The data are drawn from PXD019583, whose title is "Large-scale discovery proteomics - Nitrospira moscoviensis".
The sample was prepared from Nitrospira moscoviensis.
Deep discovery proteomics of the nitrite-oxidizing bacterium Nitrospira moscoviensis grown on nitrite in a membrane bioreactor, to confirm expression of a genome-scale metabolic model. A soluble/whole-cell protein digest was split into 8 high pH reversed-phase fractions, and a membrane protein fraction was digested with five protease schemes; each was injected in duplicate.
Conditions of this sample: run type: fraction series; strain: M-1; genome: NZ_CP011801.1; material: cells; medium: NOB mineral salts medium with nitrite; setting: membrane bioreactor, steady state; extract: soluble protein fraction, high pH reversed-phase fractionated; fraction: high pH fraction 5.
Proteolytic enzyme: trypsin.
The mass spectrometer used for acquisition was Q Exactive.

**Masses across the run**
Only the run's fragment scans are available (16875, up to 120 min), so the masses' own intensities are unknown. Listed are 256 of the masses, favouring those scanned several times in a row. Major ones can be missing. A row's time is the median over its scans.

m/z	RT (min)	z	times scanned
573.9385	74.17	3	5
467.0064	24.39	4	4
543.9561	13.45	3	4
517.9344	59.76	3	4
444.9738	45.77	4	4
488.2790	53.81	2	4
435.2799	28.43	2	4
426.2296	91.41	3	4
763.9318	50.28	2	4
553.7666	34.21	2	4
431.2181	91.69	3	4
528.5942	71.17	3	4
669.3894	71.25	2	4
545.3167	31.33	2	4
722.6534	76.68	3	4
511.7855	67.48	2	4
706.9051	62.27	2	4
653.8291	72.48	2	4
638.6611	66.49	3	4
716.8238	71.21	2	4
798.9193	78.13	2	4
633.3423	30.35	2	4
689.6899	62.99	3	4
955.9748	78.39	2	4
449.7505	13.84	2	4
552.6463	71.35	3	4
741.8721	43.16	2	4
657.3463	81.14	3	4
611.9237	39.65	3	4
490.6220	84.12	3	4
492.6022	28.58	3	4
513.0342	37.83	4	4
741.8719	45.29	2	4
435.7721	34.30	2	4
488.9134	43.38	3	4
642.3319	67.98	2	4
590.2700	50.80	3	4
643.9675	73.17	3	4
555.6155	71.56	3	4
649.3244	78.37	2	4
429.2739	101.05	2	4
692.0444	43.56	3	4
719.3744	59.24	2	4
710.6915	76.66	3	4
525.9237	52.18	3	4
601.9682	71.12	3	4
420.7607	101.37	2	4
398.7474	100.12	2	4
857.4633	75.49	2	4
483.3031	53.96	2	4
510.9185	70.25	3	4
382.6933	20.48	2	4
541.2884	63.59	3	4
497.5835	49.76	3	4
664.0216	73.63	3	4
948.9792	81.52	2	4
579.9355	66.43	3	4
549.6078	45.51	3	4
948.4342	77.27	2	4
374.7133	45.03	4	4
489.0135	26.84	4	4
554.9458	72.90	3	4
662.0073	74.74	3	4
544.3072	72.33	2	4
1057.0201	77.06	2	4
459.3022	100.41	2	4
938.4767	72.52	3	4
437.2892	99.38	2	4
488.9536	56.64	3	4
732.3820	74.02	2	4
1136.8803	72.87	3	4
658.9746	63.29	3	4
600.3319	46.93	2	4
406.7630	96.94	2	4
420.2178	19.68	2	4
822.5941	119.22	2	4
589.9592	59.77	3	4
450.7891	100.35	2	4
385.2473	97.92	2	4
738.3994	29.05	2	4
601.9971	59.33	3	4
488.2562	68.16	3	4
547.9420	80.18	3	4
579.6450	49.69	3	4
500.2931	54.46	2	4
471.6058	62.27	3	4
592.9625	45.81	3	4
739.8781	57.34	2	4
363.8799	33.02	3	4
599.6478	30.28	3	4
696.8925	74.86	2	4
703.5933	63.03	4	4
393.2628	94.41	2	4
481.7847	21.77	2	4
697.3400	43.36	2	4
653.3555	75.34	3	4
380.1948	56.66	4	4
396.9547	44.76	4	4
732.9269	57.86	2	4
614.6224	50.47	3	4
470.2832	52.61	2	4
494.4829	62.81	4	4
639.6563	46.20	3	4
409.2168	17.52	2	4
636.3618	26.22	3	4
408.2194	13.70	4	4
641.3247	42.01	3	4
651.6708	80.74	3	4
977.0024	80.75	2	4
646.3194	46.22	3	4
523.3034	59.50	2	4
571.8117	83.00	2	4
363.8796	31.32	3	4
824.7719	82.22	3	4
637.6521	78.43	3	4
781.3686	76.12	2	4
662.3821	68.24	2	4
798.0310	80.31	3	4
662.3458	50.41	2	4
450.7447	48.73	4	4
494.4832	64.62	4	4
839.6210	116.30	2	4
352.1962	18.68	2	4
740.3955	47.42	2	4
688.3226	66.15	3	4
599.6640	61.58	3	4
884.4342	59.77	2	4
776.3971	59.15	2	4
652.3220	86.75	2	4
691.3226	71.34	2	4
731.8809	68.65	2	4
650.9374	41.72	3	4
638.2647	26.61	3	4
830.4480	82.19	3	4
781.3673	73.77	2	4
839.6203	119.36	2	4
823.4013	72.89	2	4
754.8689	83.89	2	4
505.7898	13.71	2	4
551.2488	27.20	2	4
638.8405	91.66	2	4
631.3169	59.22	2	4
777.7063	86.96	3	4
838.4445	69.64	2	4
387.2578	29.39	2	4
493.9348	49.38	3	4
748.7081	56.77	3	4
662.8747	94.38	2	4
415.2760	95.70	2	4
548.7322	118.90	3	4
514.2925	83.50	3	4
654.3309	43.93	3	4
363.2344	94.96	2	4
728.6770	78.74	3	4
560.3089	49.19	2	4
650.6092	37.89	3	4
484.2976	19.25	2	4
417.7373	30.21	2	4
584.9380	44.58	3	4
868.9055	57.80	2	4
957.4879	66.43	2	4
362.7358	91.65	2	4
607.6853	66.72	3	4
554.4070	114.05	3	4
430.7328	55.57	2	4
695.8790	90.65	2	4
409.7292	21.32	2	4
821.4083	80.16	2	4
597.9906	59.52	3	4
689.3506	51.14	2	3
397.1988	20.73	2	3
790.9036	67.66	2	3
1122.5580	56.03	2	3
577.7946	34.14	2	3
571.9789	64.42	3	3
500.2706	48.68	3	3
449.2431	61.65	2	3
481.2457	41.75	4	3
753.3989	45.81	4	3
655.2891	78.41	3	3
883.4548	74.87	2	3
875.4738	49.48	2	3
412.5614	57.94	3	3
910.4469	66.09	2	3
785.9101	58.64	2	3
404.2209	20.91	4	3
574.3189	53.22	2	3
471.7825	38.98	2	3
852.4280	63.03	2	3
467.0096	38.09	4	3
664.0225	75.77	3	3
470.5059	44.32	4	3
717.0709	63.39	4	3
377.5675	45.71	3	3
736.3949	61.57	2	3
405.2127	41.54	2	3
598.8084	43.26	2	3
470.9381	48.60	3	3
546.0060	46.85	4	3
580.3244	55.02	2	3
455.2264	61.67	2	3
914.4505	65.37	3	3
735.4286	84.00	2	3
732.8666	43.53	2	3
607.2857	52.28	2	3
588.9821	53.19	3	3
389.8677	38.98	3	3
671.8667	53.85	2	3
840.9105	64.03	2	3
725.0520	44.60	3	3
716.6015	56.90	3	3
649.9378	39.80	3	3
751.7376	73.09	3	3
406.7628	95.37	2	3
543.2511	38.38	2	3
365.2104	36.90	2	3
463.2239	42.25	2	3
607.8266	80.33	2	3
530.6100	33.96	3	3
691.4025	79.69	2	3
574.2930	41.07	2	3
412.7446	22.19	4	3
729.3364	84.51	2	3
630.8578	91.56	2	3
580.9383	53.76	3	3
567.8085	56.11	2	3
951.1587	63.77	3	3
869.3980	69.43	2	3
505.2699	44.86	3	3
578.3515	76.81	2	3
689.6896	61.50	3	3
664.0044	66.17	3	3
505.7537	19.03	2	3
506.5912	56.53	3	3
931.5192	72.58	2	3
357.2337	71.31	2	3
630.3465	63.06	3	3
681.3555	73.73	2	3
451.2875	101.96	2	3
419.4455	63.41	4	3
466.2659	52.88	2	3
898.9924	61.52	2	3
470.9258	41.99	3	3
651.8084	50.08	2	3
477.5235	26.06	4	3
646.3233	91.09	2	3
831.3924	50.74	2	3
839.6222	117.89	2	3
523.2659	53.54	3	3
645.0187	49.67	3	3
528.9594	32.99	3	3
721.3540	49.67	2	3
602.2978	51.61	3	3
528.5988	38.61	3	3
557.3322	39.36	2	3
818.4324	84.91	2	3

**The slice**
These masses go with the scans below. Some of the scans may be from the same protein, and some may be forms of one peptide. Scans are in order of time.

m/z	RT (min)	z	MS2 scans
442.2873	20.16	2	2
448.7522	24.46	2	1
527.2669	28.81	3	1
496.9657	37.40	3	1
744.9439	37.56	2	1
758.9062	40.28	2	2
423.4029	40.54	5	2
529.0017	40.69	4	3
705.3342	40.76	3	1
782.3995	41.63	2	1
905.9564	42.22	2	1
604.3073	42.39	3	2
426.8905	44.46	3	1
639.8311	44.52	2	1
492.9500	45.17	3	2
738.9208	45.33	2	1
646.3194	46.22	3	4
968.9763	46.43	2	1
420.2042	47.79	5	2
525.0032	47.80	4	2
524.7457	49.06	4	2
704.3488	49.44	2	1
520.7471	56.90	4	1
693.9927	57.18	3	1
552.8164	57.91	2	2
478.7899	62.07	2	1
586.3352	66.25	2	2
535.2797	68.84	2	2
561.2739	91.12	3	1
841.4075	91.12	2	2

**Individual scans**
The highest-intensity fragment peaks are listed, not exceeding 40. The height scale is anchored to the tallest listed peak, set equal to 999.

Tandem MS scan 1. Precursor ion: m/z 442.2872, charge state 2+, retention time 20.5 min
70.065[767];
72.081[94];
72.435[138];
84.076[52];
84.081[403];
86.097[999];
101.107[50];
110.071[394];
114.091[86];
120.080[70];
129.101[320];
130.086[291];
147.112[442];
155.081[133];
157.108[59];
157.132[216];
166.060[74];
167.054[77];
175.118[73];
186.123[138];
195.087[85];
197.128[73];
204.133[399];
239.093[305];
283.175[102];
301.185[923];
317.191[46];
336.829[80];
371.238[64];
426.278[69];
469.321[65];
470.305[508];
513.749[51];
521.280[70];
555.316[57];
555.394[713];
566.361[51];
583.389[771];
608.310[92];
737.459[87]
Peptide matches:
1) RLTVIPGK (prob. 0.99)
Labelled peaks: 70.065 [Imm-P] | 72.081 [Imm-V] | 84.081 [Imm-K-NH3] | 86.097 [Imm-L/I] | 101.107 [Imm-K] | 129.101 [y1-H2O] | 130.086 [y1-NH3] | 147.112 [y1] | 155.081 [PG internal] | 186.123 [y2-H2O] | 204.133 [y2] | 283.175 [y3-H2O] | 301.185 [y3] | 371.238 [b3] | 470.305 [b4] | 555.394 [a5] | 566.361 [b5-NH3] | 583.389 [b5] | 737.459 [b7]

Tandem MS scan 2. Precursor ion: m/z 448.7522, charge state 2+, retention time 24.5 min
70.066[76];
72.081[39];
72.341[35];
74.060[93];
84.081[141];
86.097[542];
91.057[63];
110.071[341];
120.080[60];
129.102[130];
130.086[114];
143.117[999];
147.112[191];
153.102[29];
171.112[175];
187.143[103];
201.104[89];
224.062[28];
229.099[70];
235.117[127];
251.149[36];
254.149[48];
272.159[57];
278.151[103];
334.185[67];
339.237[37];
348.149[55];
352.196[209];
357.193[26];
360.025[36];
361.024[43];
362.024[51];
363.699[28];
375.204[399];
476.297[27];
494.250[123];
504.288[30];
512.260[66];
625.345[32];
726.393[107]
Peptide matches:
1) GLTLHPMK (prob. 0.99)
Labelled peaks: 70.066 [Imm-P] | 74.060 [Imm-T] | 84.081 [Imm-K-NH3] | 86.097 [Imm-L/I] | 110.071 [Imm-H] | 129.102 [y1-H2O] | 130.086 [y1-NH3] | 143.117 [a2] | 147.112 [y1] | 153.102 [b2-H2O] | 171.112 [b2] | 201.104 [PM-CO internal] | 229.099 [PM internal] | 235.117 [HP internal] | 251.149 [LH internal] | 254.149 [b3-H2O] | 272.159 [b3] | 278.151 [y2] | 334.185 [TLH-H2O internal] | 352.196 [TLH internal] | 357.193 [y3-H2O] | 363.699 [y6²⁺] | 375.204 [y3] | 494.250 [y4-H2O] | 504.288 [b5-H2O] | 512.260 [y4] | 625.345 [y5] | 726.393 [y6]

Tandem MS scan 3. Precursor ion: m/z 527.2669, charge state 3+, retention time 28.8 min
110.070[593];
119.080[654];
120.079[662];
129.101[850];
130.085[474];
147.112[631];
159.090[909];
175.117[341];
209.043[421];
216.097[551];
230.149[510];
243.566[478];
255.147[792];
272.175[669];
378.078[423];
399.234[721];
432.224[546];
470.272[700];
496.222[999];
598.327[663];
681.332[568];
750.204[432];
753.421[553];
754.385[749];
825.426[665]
Peptide matches:
1) RIEAQTGSGALAM[+15.9949]MK (prob. 0.45)
2) RIEAQTGSGALAMM[+15.9949]K (prob. 0.45)
Labelled peaks for the first candidate: 129.101 [y1-H2O] | 130.085 [y1-NH3] | 147.112 [y1] | 216.097 [SGA internal] | 399.234 [b3] | 432.224 [y4-CH4SO] | 470.272 [b4] | 496.222 [y4] | 598.327 [b5] | 825.426 [b8-H2O]

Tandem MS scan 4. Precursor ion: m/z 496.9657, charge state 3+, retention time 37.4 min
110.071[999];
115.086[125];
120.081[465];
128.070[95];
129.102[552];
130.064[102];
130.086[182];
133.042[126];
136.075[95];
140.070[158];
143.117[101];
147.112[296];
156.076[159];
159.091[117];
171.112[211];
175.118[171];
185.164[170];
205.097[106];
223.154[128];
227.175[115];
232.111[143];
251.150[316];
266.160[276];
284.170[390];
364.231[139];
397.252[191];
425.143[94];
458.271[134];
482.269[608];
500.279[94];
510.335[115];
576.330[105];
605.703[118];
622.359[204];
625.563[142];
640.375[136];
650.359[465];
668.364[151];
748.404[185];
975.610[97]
Peptide matches:
1) ETIRPAPTLILHK (prob. 0.99)
Labelled peaks: 110.071 [Imm-H] | 129.102 [y1-H2O] | 130.086 [y1-NH3] | 147.112 [y1] | 223.154 [LH-CO internal] | 227.175 [LI internal] | 251.150 [LH internal] | 266.160 [y2-H2O] | 284.170 [y2] | 364.231 [ILH internal] | 397.252 [y3] | 482.269 [b4-H2O] | 500.279 [b4] | 510.335 [y4] | 640.375 [a6] | 650.359 [b6-H2O] | 668.364 [b6]

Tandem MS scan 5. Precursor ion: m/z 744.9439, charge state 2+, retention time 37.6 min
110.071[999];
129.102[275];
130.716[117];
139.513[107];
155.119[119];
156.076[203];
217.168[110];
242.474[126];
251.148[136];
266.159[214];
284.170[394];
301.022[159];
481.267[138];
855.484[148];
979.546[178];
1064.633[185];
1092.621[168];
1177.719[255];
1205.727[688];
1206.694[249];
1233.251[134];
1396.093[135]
Peptide matches:
1) ETIRPAPTLILHK (prob. 0.90)
Labelled peaks: 110.071 [Imm-H] | 129.102 [y1-H2O] | 251.148 [LH internal] | 266.159 [y2-H2O] | 284.170 [y2] | 979.546 [b9] | 1092.621 [b10] | 1205.727 [b11]

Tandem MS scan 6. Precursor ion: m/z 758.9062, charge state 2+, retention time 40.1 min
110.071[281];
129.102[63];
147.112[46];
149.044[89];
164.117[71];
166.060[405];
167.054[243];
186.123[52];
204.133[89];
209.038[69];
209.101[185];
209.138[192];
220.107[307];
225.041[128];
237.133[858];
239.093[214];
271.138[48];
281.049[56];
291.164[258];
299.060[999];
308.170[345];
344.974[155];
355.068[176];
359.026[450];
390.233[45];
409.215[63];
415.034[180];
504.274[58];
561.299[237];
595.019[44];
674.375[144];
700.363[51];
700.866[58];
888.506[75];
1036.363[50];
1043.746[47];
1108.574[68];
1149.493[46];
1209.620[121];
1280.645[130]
Peptide matches:
1) VHATGYTIIGNVSGK (prob. 0.99)
Labelled peaks: 110.071 [Imm-H] | 129.102 [y1-H2O] | 147.112 [y1] | 186.123 [y2-H2O] | 204.133 [y2] | 209.101 [HA internal] | 209.138 [a2] | 237.133 [b2] | 271.138 [GNV internal] | 291.164 [y3] | 308.170 [b3] | 390.233 [y4] | 409.215 [b4] | 504.274 [y5] | 561.299 [y6] | 674.375 [y7] | 700.363 [y14-H2O²⁺] | 700.866 [y14-NH3²⁺] | 888.506 [y9] | 1209.620 [b12-NH3]

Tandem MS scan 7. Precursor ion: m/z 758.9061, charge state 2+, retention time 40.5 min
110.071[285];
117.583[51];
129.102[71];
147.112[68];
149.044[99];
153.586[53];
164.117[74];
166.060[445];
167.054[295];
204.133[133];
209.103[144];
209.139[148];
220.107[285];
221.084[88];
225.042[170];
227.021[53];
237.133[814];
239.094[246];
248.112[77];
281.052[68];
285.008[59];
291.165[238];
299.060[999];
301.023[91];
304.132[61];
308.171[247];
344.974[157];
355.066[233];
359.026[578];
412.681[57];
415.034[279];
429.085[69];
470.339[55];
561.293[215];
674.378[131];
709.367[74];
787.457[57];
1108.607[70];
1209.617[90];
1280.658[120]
The same precursor as scan 6 and at about the same time. The peaks in common include that scan's b2, b3, y1, y2, y3, y6 and y7.
Peptide matches:
1) VHATGYTIIGNVSGK (prob. 0.99)
Labelled peaks: 110.071 [Imm-H] | 129.102 [y1-H2O] | 147.112 [y1] | 204.133 [y2] | 209.139 [a2] | 237.133 [b2] | 291.165 [y3] | 308.171 [b3] | 561.293 [y6] | 674.378 [y7] | 709.367 [y14²⁺] | 787.457 [y8] | 1108.607 [y11] | 1209.617 [b12-NH3] | 1280.658 [y13]

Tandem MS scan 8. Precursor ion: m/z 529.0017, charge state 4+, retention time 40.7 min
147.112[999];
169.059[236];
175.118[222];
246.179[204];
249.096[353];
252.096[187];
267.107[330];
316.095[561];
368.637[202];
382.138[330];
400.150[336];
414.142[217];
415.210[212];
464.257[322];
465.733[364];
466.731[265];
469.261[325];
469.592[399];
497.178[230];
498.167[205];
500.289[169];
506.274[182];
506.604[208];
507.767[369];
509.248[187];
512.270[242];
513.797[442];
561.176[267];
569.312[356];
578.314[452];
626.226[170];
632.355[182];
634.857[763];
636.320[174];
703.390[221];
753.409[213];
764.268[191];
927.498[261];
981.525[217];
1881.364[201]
Peptide matches:
1) QGM[+15.9949]MDEHIEVGHRFPSVK (prob. 0.80)
2) QGMM[+15.9949]DEHIEVGHRFPSVK (prob. 0.10)
Labelled peaks for the first candidate: 147.112 [y1] | 169.059 [b2-NH3] | 246.179 [y2] | 249.096 [EH-H2O internal] | 267.107 [EH internal] | 316.095 [b3-NH3] | 414.142 [b7-H2O²⁺] | 464.257 [y8²⁺] | 469.261 [y12³⁺] | 469.592 [y12³⁺ isotope] | 512.270 [y13³⁺] | 513.797 [y9²⁺] | 561.176 [b5-H2O] | 569.312 [y10-H2O²⁺] | 578.314 [y10²⁺] | 634.857 [y11²⁺] | 703.390 [y12²⁺] | 927.498 [y8]

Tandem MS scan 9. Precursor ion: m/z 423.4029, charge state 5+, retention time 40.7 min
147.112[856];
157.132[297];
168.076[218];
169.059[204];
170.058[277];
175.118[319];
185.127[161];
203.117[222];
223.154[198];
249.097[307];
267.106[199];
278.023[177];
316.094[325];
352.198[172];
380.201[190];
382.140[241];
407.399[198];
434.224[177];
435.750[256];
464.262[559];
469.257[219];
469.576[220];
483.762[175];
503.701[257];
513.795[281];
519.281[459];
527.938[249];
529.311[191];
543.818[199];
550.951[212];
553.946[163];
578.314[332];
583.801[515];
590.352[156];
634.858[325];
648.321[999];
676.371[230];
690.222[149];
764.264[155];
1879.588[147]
Peptide matches:
1) QGM[+15.9949]MDEHIEVGHRFPSVK (prob. 0.70)
2) QGMM[+15.9949]DEHIEVGHRFPSVK (prob. 0.15)
Labelled peaks for the first candidate: 147.112 [y1] | 168.076 [b2-H2O] | 169.059 [b2-NH3] | 316.094 [b3-NH3] | 435.750 [y7²⁺] | 464.262 [y8²⁺] | 469.257 [y12³⁺] | 513.795 [y9²⁺] | 578.314 [y10²⁺] | 634.858 [y11²⁺] | 690.222 [b6-H2O]

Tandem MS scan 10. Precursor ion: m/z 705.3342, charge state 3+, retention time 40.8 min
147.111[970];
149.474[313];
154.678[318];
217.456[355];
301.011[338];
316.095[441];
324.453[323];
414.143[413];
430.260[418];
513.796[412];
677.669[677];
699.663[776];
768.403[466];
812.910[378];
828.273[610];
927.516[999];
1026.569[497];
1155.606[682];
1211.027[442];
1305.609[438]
Peptide matches:
1) QGM[+15.9949]MDEHIEVGHRFPSVK at M+1 (prob. 0.60)
2) QGMM[+15.9949]DEHIEVGHRFPSVK at M+1 (prob. 0.30)
Labelled peaks for the first candidate: 147.111 [y1] | 316.095 [b3-NH3] | 414.143 [b7-H2O²⁺] | 430.260 [y4] | 513.796 [y9²⁺] | 828.273 [b7-NH3] | 927.516 [y8] | 1026.569 [y9] | 1155.606 [y10]

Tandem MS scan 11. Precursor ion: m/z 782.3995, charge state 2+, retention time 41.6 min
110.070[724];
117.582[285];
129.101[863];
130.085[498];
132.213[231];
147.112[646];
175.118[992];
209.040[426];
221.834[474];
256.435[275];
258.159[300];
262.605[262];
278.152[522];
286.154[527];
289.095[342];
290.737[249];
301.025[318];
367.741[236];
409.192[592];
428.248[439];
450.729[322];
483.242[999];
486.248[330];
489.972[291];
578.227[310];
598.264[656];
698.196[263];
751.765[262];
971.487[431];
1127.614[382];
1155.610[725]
Peptide matches:
1) RIEAQTGSGALAMMK (prob. 0.90)
Labelled peaks: 129.101 [y1-H2O] | 130.085 [y1-NH3] | 147.112 [y1] | 278.152 [y2] | 409.192 [y3] | 450.729 [b9²⁺] | 486.248 [b10²⁺] | 971.487 [b10] | 1127.614 [a12] | 1155.610 [b12]

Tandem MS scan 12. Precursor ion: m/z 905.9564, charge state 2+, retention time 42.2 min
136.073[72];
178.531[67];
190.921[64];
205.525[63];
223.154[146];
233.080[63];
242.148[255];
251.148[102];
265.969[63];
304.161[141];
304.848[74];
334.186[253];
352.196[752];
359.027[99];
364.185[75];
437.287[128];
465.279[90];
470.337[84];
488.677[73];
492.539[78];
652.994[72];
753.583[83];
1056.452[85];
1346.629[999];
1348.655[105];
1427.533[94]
Peptide matches:
1) ITHIPTGVVVSC[+57.0215]QDER (prob. 0.60)
2) something unlisted (prob. 0.40)
Labelled peaks: 223.154 [HI-CO internal] | 251.148 [HI internal] | 304.161 [y2] | 334.186 [b3-H2O] | 352.196 [b3] | 437.287 [a4] | 465.279 [b4] | 1346.629 [y12]

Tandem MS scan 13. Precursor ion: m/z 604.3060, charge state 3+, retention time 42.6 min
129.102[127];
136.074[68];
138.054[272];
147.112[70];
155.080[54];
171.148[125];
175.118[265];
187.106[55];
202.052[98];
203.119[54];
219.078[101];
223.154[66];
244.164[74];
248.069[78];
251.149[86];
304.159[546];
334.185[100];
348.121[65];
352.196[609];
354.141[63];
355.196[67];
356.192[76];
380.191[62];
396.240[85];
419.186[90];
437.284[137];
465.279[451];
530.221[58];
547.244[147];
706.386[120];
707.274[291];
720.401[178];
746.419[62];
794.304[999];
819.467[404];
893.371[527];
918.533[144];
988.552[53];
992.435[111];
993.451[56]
Peptide matches:
1) ITHIPTGVVVSC[+57.0215]QDER (prob. 0.99)
Labelled peaks: 175.118 [y1] | 187.106 [VS internal] | 223.154 [HI-CO internal] | 248.069 [SC[+57.0215] internal] | 251.149 [HI internal] | 304.159 [y2] | 334.185 [b3-H2O] | 352.196 [b3] | 354.141 [y5²⁺] | 355.196 [PTGV internal] | 419.186 [y3] | 437.284 [a4] | 465.279 [b4] | 530.221 [y4-NH3] | 547.244 [y4] | 707.274 [y5] | 720.401 [b7] | 794.304 [y6] | 819.467 [b8] | 893.371 [y7] | 918.533 [b9] | 992.435 [y8]

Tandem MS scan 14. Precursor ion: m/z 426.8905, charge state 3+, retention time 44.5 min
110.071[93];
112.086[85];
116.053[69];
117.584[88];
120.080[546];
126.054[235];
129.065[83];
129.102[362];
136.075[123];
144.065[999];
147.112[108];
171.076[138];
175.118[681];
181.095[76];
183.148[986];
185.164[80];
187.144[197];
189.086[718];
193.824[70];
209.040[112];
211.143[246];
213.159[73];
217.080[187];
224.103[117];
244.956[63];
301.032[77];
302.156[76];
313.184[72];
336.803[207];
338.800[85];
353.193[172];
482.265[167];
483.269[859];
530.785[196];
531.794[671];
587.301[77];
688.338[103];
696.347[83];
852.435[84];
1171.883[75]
Peptide matches:
1) DTPIFTC[+57.0215]IRR (prob. 0.99)
Labelled peaks: 112.086 [Imm-R-NH3] | 120.080 [Imm-F] | 175.118 [y1] | 183.148 [PI-CO internal] | 189.086 [a2] | 211.143 [PI internal] | 217.080 [b2] | 353.193 [y5²⁺] | 483.269 [y7²⁺] | 531.794 [y8²⁺] | 587.301 [y4-NH3]

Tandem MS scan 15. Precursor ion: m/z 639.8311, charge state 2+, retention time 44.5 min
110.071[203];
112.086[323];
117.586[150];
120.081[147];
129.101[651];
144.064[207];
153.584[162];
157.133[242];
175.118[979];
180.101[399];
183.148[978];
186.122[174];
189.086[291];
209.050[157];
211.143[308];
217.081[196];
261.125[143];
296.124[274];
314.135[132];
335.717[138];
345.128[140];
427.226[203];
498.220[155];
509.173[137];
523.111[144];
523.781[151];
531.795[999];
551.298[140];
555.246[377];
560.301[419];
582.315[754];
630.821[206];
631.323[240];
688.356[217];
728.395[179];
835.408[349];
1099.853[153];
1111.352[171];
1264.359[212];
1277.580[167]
Same neutral mass as scan 14, at another charge and at about the same time. Shared peaks include that scan's b2, y1 and y8²⁺.
Peptide matches:
1) DTPIFTC[+57.0215]IRR (prob. 0.98)
Labelled peaks: 112.086 [Imm-R-NH3] | 120.081 [Imm-F] | 175.118 [y1] | 183.148 [PI-CO internal] | 189.086 [a2] | 211.143 [PI internal] | 217.081 [b2] | 296.124 [b3-H2O] | 314.135 [b3] | 427.226 [b4] | 531.795 [y8²⁺] | 582.315 [y9²⁺] | 630.821 [prec-H2O²⁺] | 631.323 [prec-NH3²⁺] | 688.356 [y5-NH3] | 835.408 [y6-NH3]

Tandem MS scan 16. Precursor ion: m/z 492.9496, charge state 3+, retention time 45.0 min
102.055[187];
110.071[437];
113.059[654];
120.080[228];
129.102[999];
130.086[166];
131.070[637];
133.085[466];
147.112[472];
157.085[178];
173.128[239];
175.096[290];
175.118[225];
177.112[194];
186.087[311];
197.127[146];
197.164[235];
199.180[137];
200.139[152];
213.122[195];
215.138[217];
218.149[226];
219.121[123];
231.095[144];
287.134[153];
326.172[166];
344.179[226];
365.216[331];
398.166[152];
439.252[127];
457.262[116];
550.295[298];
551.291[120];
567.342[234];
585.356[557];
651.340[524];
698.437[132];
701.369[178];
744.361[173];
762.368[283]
Peptide matches:
1) KILTEIQTGQFAK (prob. 0.99)
Labelled peaks: 102.055 [Imm-E] | 120.080 [Imm-F] | 129.102 [y1-H2O] | 130.086 [y1-NH3] | 147.112 [y1] | 200.139 [y2-H2O] | 218.149 [y2] | 287.134 [QTG internal] | 326.172 [y6²⁺] | 344.179 [LTE internal] | 365.216 [y3] | 457.262 [ILTE internal] | 550.295 [y5] | 567.342 [b5-H2O] | 585.356 [b5] | 651.340 [y6] | 698.437 [b6] | 762.368 [y7-NH3]

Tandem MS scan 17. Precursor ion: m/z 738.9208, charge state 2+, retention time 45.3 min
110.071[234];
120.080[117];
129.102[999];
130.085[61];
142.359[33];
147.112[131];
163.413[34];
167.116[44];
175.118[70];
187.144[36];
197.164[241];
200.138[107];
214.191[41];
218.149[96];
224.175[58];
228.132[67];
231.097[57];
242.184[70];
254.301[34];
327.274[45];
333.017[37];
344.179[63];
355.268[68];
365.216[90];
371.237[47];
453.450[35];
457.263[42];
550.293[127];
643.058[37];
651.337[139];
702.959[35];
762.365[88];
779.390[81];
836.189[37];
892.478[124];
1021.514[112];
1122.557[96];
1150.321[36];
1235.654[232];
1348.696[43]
Same neutral mass as scan 16, in a different charge state and at about the same time. The peaks in common include that scan's y1, y2, y3, y5 and y6.
Peptide matches:
1) KILTEIQTGQFAK (prob. 0.99)
Labelled peaks: 120.080 [Imm-F] | 129.102 [y1-H2O] | 130.085 [y1-NH3] | 147.112 [y1] | 200.138 [y2-H2O] | 214.191 [a2] | 218.149 [y2] | 224.175 [b2-H2O] | 231.097 [TE internal] | 242.184 [b2] | 327.274 [a3] | 344.179 [LTE internal] | 355.268 [b3] | 365.216 [y3] | 457.263 [ILTE internal] | 550.293 [y5] | 651.337 [y6] | 762.365 [y7-NH3] | 779.390 [y7] | 892.478 [y8] | 1021.514 [y9] | 1122.557 [y10] | 1235.654 [y11]

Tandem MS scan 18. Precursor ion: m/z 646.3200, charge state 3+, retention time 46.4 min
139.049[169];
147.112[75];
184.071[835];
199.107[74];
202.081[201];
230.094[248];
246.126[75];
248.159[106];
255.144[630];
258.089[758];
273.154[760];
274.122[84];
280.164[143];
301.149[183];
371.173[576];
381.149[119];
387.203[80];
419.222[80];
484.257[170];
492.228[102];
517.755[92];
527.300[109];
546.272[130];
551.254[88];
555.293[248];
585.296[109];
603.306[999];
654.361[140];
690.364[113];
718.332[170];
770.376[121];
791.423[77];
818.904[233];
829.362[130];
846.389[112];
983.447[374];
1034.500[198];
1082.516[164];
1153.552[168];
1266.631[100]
Peptide matches:
1) GSGVPC[+57.0215]LLAVHQDPSGNTK (prob. 0.99)
Labelled peaks: 147.112 [y1] | 184.071 [b3-H2O] | 202.081 [b3] | 230.094 [PC[+57.0215]-CO internal] | 246.126 [C[+57.0215]L-CO internal] | 248.159 [y2] | 258.089 [PC[+57.0215] internal] | 273.154 [a4] | 274.122 [C[+57.0215]L internal] | 301.149 [b4] | 371.173 [PC[+57.0215]L internal] | 381.149 [HQD internal] | 387.203 [C[+57.0215]LL internal] | 419.222 [y4] | 484.257 [PC[+57.0215]LL internal] | 492.228 [y9²⁺] | 555.293 [PC[+57.0215]LLA internal] | 585.296 [y6-H2O] | 603.306 [y6] | 654.361 [PC[+57.0215]LLAV internal] | 690.364 [y13²⁺] | 718.332 [y7] | 770.376 [y14²⁺] | 818.904 [y15²⁺] | 829.362 [y8-NH3] | 846.389 [y8] | 983.447 [y9] | 1082.516 [y10] | 1153.552 [y11] | 1266.631 [y12]

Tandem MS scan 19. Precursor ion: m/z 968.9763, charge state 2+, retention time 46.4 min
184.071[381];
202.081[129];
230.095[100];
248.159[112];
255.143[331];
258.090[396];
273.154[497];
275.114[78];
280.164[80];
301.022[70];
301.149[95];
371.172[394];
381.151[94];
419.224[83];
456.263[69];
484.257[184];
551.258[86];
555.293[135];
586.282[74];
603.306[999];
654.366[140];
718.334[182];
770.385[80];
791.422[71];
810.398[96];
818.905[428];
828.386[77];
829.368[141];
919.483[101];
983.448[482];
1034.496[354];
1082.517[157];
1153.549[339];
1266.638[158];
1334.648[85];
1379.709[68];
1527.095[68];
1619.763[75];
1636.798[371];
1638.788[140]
The same neutral mass as scan 18, at another charge and at about the same time. Shared peaks include that scan's y6, y7, y9, y10, y11, y12, y14²⁺ and y15²⁺.
Peptide matches:
1) GSGVPC[+57.0215]LLAVHQDPSGNTK (prob. 0.99)
Labelled peaks: 184.071 [b3-H2O] | 202.081 [b3] | 230.095 [PC[+57.0215]-CO internal] | 248.159 [y2] | 258.090 [PC[+57.0215] internal] | 273.154 [a4] | 301.149 [b4] | 371.172 [PC[+57.0215]L internal] | 381.151 [HQD internal] | 419.224 [y4] | 484.257 [PC[+57.0215]LL internal] | 555.293 [PC[+57.0215]LLA internal] | 586.282 [y6-NH3] | 603.306 [y6] | 654.366 [PC[+57.0215]LLAV internal] | 718.334 [y7] | 770.385 [y14²⁺] | 810.398 [y15-NH3²⁺] | 818.905 [y15²⁺] | 828.386 [y8-H2O] | 829.368 [y8-NH3] | 983.448 [y9] | 1082.517 [y10] | 1153.549 [y11] | 1266.638 [y12] | 1334.648 [b13] | 1379.709 [y13] | 1619.763 [y15-NH3] | 1636.798 [y15]

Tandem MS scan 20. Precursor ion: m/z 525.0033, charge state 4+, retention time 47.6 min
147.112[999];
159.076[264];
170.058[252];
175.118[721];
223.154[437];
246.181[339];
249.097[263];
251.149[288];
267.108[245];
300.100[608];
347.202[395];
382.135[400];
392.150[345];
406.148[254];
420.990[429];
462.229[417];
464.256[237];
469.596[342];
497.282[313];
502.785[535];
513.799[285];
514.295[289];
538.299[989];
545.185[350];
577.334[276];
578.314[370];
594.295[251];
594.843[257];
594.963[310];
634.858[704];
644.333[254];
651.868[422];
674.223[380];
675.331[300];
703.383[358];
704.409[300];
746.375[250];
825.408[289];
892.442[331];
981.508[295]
Peptide matches:
1) QGMMDEHIEVGHRFPSVK (prob. 0.99)
Labelled peaks: 147.112 [y1] | 246.181 [y2] | 300.100 [b3-NH3] | 382.135 [DEH internal] | 406.148 [b7-H2O²⁺] | 464.256 [y8²⁺] | 513.799 [y9²⁺] | 545.185 [b5-H2O] | 577.334 [y5] | 578.314 [y10²⁺] | 594.295 [y15³⁺] | 634.858 [y11²⁺] | 674.223 [b6-H2O] | 703.383 [y12²⁺] | 825.408 [y14²⁺]

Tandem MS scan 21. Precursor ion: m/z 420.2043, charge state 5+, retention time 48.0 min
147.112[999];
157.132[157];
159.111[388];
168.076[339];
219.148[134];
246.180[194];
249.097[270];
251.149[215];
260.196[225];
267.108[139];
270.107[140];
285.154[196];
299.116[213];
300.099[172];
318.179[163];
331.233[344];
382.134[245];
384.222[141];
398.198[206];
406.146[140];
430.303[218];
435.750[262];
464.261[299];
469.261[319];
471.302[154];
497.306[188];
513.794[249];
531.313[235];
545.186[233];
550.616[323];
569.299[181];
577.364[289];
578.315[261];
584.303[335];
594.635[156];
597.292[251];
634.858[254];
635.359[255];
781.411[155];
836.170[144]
The same neutral mass as scan 20, at another charge and at about the same time. Shared peaks include that scan's y1, y2, y8²⁺, y9²⁺, y10²⁺ and y11²⁺.
Peptide matches:
1) QGMMDEHIEVGHRFPSVK (prob. 0.99)
Labelled peaks: 147.112 [y1] | 168.076 [b2-H2O] | 246.180 [y2] | 249.097 [EH-H2O internal] | 251.149 [HI internal] | 267.108 [EH internal] | 299.116 [b3-H2O] | 300.099 [b3-NH3] | 382.134 [DEH internal] | 406.146 [b7-H2O²⁺] | 435.750 [y7²⁺] | 464.261 [y8²⁺] | 469.261 [y12³⁺] | 513.794 [y9²⁺] | 545.186 [b5-H2O] | 550.616 [y14³⁺] | 578.315 [y10²⁺] | 634.858 [y11²⁺] | 635.359 [y11²⁺ isotope]

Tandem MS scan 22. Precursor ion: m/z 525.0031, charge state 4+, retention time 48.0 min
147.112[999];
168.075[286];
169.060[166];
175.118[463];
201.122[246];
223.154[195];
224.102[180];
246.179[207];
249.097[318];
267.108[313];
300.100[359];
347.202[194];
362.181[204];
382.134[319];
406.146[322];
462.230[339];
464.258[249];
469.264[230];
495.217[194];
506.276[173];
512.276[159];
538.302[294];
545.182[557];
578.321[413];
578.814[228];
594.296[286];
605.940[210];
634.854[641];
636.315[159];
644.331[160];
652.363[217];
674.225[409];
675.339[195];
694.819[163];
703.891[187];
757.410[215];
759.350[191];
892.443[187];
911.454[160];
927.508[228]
The same precursor as scan 20 and at about the same time. Recurring here: that scan's y1, y2, y8²⁺, y10²⁺, y11²⁺ and y15³⁺.
Peptide matches:
1) QGMMDEHIEVGHRFPSVK (prob. 0.90)
Labelled peaks: 147.112 [y1] | 168.075 [b2-H2O] | 169.060 [b2-NH3] | 246.179 [y2] | 249.097 [EH-H2O internal] | 267.108 [EH internal] | 300.100 [b3-NH3] | 382.134 [DEH internal] | 406.146 [b7-H2O²⁺] | 464.258 [y8²⁺] | 469.264 [y12³⁺] | 495.217 [DEHI internal] | 512.276 [y13³⁺] | 545.182 [b5-H2O] | 578.321 [y10²⁺] | 594.296 [y15³⁺] | 634.854 [y11²⁺] | 674.225 [b6-H2O] | 927.508 [y8]

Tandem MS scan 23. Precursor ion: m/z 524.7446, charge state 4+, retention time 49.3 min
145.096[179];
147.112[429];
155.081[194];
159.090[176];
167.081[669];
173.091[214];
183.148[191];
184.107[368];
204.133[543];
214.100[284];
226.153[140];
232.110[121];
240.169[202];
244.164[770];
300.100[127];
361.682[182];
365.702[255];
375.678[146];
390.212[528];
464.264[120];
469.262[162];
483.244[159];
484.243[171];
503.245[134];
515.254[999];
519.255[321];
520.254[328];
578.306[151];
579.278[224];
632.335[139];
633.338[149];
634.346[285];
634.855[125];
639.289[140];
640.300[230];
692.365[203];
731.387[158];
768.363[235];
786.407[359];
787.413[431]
Compared with scan 22, this peptide measures about 1.03 Da lighter. Shared peaks include that scan's y1, y8²⁺, y11²⁺ and y12³⁺.
Peptide matches:
1) [-17.0265]-QGMM[+15.9949]DEHIEVGHRFPSVK (prob. 0.80)
2) [-17.0265]-QGM[+15.9949]MDEHIEVGHRFPSVK (prob. 0.10)
Labelled peaks for the first candidate: 147.112 [y1] | 300.100 [b3] | 464.264 [y8²⁺] | 469.262 [y12³⁺] | 520.254 [prec-H2O⁴⁺] | 578.306 [y10²⁺] | 634.855 [y11²⁺]
Another precursor seems to contribute: QMGPIEWGK (2+, m/z 523.26): 204.133 [y2] | 390.212 [y3] | 519.255 [y4] | 632.335 [y5] | 786.407 [y7]

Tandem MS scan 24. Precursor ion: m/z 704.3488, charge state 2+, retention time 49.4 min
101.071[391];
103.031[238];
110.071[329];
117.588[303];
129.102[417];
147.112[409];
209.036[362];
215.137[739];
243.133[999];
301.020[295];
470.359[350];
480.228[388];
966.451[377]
Peptide matches:
1) IEAQTGSGALAMMK (prob. 0.60)
2) something unlisted (prob. 0.40)
Labelled peaks: 101.071 [Imm-Q] | 129.102 [y1-H2O] | 147.112 [y1] | 215.137 [a2] | 243.133 [b2] | 480.228 [y4]

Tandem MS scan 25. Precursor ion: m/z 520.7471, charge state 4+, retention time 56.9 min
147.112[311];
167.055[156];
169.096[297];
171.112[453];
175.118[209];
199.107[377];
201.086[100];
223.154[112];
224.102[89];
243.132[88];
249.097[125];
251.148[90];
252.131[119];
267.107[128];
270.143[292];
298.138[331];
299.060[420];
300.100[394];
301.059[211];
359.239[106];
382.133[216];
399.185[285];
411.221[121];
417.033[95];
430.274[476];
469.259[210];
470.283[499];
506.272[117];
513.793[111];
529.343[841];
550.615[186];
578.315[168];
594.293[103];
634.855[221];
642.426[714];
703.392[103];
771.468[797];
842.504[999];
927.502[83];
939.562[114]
Against scan 22, the neutral mass is about 17.02 Da lighter. Shared peaks include that scan's y1, y8, y10²⁺, y11²⁺, y12³⁺ and y15³⁺.
Peptide matches:
1) [-17.0265]-QGMMDEHIEVGHRFPSVK (prob. 0.99)
Labelled peaks: 147.112 [y1] | 300.100 [b3] | 382.133 [DEH internal] | 469.259 [y12³⁺] | 513.793 [y9²⁺] | 550.615 [y14³⁺] | 578.315 [y10²⁺] | 594.293 [y15³⁺] | 634.855 [y11²⁺] | 703.392 [y12²⁺] | 927.502 [y8]
Another precursor seems to contribute: TPAEIVAALR (2+, m/z 520.81): 175.118 [y1] | 199.107 [b2] | 270.143 [b3] | 359.239 [y3] | 399.185 [b4] | 430.274 [y4] | 529.343 [y5] | 642.426 [y6] | 771.468 [y7] | 842.504 [y8] | 939.562 [y9]

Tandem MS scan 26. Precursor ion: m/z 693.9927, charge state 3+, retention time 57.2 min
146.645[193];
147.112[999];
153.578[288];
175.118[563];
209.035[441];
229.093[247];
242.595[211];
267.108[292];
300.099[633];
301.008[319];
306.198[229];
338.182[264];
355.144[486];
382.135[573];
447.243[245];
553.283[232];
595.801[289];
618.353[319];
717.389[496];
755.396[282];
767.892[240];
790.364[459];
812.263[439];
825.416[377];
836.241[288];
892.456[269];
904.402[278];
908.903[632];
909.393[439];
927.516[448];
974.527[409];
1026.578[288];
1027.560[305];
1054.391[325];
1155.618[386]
The same neutral mass as scan 25, in a different charge state and at about the same time. Recurring here: that scan's b3, y1 and y8.
Peptide matches:
1) [-17.0265]-QGMMDEHIEVGHRFPSVK (prob. 0.90)
Labelled peaks: 147.112 [y1] | 300.099 [b3] | 382.135 [DEH internal] | 812.263 [b7] | 825.416 [y14²⁺] | 927.516 [y8] | 1026.578 [y9] | 1054.391 [b9] | 1155.618 [y10]

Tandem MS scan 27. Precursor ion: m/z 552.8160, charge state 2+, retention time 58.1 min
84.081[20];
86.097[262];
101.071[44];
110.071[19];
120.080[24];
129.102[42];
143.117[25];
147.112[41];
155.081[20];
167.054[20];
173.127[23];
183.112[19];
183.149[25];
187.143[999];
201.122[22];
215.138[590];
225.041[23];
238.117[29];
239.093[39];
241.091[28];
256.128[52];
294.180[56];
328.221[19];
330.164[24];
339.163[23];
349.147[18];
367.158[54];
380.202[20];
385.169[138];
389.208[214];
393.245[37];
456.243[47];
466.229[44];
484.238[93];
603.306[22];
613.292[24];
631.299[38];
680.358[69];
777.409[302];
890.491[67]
Peptide matches:
1) TILPGTEVFK (prob. 0.99)
Labelled peaks: 84.081 [Imm-K-NH3] | 86.097 [Imm-L/I] | 120.080 [Imm-F] | 129.102 [y1-H2O] | 147.112 [y1] | 155.081 [PG internal] | 187.143 [a2] | 215.138 [b2] | 238.117 [PGT-H2O internal] | 256.128 [PGT internal] | 294.180 [y2] | 328.221 [b3] | 330.164 [TEV internal] | 380.202 [y7-H2O²⁺] | 385.169 [PGTE internal] | 389.208 [y7²⁺] | 393.245 [y3] | 484.238 [PGTEV internal] | 680.358 [y6] | 777.409 [y7] | 890.491 [y8]

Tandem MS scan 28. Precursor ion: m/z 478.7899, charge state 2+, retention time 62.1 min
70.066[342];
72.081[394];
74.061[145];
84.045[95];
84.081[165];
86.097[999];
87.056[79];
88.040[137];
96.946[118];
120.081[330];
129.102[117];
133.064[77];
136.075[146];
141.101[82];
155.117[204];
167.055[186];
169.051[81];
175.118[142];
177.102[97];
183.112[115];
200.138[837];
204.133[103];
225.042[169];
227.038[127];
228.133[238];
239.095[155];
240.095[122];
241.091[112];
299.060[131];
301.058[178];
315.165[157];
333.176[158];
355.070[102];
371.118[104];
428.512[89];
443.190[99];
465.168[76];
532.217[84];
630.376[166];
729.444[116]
Peptide matches:
1) NIVALIEGK (prob. 0.99)
Labelled peaks: 72.081 [Imm-V] | 84.045 [Imm-E-H2O] | 84.081 [Imm-K-NH3] | 86.097 [Imm-L/I] | 87.056 [a1] | 129.102 [y1-H2O] | 200.138 [a2] | 204.133 [y2] | 228.133 [b2] | 315.165 [y3-H2O] | 333.176 [y3] | 630.376 [y6] | 729.444 [y7]

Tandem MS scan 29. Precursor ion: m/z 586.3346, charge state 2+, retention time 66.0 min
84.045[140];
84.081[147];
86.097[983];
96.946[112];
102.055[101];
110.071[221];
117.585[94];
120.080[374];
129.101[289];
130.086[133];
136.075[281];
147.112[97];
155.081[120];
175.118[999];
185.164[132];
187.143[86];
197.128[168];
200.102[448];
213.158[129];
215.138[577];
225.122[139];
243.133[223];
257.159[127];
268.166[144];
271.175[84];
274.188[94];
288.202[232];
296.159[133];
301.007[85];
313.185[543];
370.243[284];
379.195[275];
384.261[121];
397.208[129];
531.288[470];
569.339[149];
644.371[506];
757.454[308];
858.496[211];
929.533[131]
Peptide matches:
1) ELATLLGGEIR (prob. 0.99)
Labelled peaks: 84.045 [Imm-E-H2O] | 86.097 [Imm-L/I] | 102.055 [a1] | 175.118 [y1] | 215.138 [a2] | 225.122 [b2-H2O] | 243.133 [b2] | 271.175 [y2-NH3] | 288.202 [y2] | 296.159 [b3-H2O] | 397.208 [b4-H2O] | 531.288 [y5] | 644.371 [y6] | 757.454 [y7] | 858.496 [y8] | 929.533 [y9]

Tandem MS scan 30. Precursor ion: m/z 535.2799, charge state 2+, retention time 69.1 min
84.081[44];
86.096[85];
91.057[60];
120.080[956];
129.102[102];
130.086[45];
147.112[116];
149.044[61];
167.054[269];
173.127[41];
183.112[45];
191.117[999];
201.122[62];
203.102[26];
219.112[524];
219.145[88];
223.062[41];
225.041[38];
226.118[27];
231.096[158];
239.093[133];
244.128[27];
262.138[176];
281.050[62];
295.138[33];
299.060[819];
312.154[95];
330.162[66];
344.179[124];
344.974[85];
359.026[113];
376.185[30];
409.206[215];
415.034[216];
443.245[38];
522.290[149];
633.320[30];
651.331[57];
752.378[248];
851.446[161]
Peptide matches:
1) AFVTELFDK (prob. 0.99)
Labelled peaks: 84.081 [Imm-K-NH3] | 86.096 [Imm-L/I] | 120.080 [Imm-F] | 129.102 [y1-H2O] | 130.086 [y1-NH3] | 147.112 [y1] | 173.127 [VT-CO internal] | 183.112 [VT-H2O internal] | 191.117 [a2] | 201.122 [VT internal] | 203.102 [TE-CO internal] | 219.112 [b2] | 231.096 [TE internal] | 244.128 [y2-H2O] | 262.138 [y2] | 312.154 [VTE-H2O internal] | 330.162 [VTE internal] | 344.179 [TEL internal] | 376.185 [LFD internal] | 409.206 [y3] | 443.245 [VTEL internal] | 522.290 [y4] | 633.320 [y5-H2O] | 651.331 [y5] | 752.378 [y6] | 851.446 [y7]

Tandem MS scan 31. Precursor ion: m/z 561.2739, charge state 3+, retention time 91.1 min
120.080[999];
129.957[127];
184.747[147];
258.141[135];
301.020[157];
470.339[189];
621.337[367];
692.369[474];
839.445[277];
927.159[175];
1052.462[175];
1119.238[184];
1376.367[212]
Peptide matches:
1) AGTGGDEAALFAGELFR (prob. 0.60)
2) something unlisted (prob. 0.40)
Labelled peaks: 120.080 [Imm-F] | 621.337 [y5] | 692.369 [y6] | 839.445 [y7]

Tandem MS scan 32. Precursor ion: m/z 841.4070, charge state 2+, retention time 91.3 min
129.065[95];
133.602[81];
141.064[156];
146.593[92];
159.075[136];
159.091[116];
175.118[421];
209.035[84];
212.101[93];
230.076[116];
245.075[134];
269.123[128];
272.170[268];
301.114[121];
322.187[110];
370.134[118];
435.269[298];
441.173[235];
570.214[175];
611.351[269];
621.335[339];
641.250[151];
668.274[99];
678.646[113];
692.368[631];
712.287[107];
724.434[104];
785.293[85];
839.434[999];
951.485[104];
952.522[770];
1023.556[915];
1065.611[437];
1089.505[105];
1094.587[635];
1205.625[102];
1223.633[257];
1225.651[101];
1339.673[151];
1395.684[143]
Peptide matches:
1) AGTGGDEAALFAGELFR (prob. 0.99)
Labelled peaks: 129.065 [b2] | 141.064 [GT-H2O internal] | 159.075 [GT internal] | 175.118 [y1] | 212.101 [b3-H2O] | 230.076 [GGD internal] | 245.075 [DE internal] | 269.123 [b4-H2O] | 322.187 [y2] | 435.269 [y3] | 441.173 [b6-H2O] | 570.214 [b7-H2O] | 621.335 [y5] | 641.250 [b8-H2O] | 692.368 [y6] | 712.287 [b9-H2O] | 839.434 [y7] | 952.522 [y8] | 1023.556 [y9] | 1094.587 [y10] | 1205.625 [y11-H2O] | 1223.633 [y11] | 1395.684 [y13]
Another precursor seems to contribute: AGGDWEPMLLPIEPR (2+, m/z 840.92): 272.170 [y2] | 301.114 [b4] | 611.351 [y5] | 724.434 [y6] | 1065.611 [y9]

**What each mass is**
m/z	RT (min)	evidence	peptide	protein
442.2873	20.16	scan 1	RLTVIPGK	cld2
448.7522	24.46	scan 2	GLTLHPMK	glnB
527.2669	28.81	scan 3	RIEAQTGSGALAM[+15.9949]MK (site uncertain)	alaS
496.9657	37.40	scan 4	ETIRPAPTLILHK	alaS
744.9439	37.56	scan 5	ETIRPAPTLILHK	alaS
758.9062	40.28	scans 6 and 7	VHATGYTIIGNVSGK	glnB
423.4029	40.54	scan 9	QGM[+15.9949]MDEHIEVGHRFPSVK (site uncertain)	cld2
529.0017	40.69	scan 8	QGM[+15.9949]MDEHIEVGHRFPSVK (site uncertain)	cld2
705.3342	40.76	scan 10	QGM[+15.9949]MDEHIEVGHRFPSVK at M+1 (site uncertain)	cld2
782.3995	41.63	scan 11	RIEAQTGSGALAMMK	alaS
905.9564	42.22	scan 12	ITHIPTGVVVSC[+57.0215]QDER (uncertain)	prfA, if the peptide is right
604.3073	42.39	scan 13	ITHIPTGVVVSC[+57.0215]QDER	prfA
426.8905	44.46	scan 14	DTPIFTC[+57.0215]IRR	cld2
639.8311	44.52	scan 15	DTPIFTC[+57.0215]IRR	cld2
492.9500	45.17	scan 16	KILTEIQTGQFAK	ilvC
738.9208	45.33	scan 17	KILTEIQTGQFAK	ilvC
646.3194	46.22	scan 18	GSGVPC[+57.0215]LLAVHQDPSGNTK	ilvC
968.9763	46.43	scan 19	GSGVPC[+57.0215]LLAVHQDPSGNTK	ilvC
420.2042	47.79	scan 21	QGMMDEHIEVGHRFPSVK	cld2
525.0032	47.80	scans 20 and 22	QGMMDEHIEVGHRFPSVK	cld2
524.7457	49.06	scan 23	[-17.0265]-QGMM[+15.9949]DEHIEVGHRFPSVK (site uncertain)	cld2
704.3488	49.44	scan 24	IEAQTGSGALAMMK (uncertain)	alaS, if the peptide is right
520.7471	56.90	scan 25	[-17.0265]-QGMMDEHIEVGHRFPSVK	cld2
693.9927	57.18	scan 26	[-17.0265]-QGMMDEHIEVGHRFPSVK	cld2
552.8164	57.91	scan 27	TILPGTEVFK	alaS
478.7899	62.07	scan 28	NIVALIEGK	prfA
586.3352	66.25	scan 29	ELATLLGGEIR	histidine kinase (A0A0K2GE31)
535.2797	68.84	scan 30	AFVTELFDK	glnB
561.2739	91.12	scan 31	AGTGGDEAALFAGELFR (uncertain)	prfA, if the peptide is right
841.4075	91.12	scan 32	AGTGGDEAALFAGELFR	prfA

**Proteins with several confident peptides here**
- Scans 1, 8, 9, 10, 14, 15, 20, 21, 22, 23, 25 and 26: 3 peptides of Chlorite dismutase (cld2, A0A0K2GDB5). These scans cover residues 127-134, 158-175 and 220-229 of its 240 residues.
- Scans 2, 6, 7 and 30: 3 peptides of Nitrogen regulatory protein P-II (glnB, A0A0K2GJU3). These scans cover residues 3-10 and 22-45 of its 113 residues.
- Scans 3, 4, 5, 11 and 27: 3 peptides of Alanine--tRNA ligase (alaS, A0A0K2GD80). These scans cover residues 383-392, 523-535 and 695-709 of its 877 residues. Scan 24 may belong here too.
- Scans 13, 28 and 32: 3 peptides of Peptide chain release factor 1 (prfA, A0A0K2G8F6). These scans cover residues 121-137, 165-173 and 249-264 of its 359 residues. Scans 12 and 31 may belong here too.
- Scans 16, 17, 18 and 19: 2 peptides of Ketol-acid reductoisomerase (NADP(+)) (ilvC, A0A0K2G8M2). These scans cover residues 142-160 and 275-287 of its 337 residues.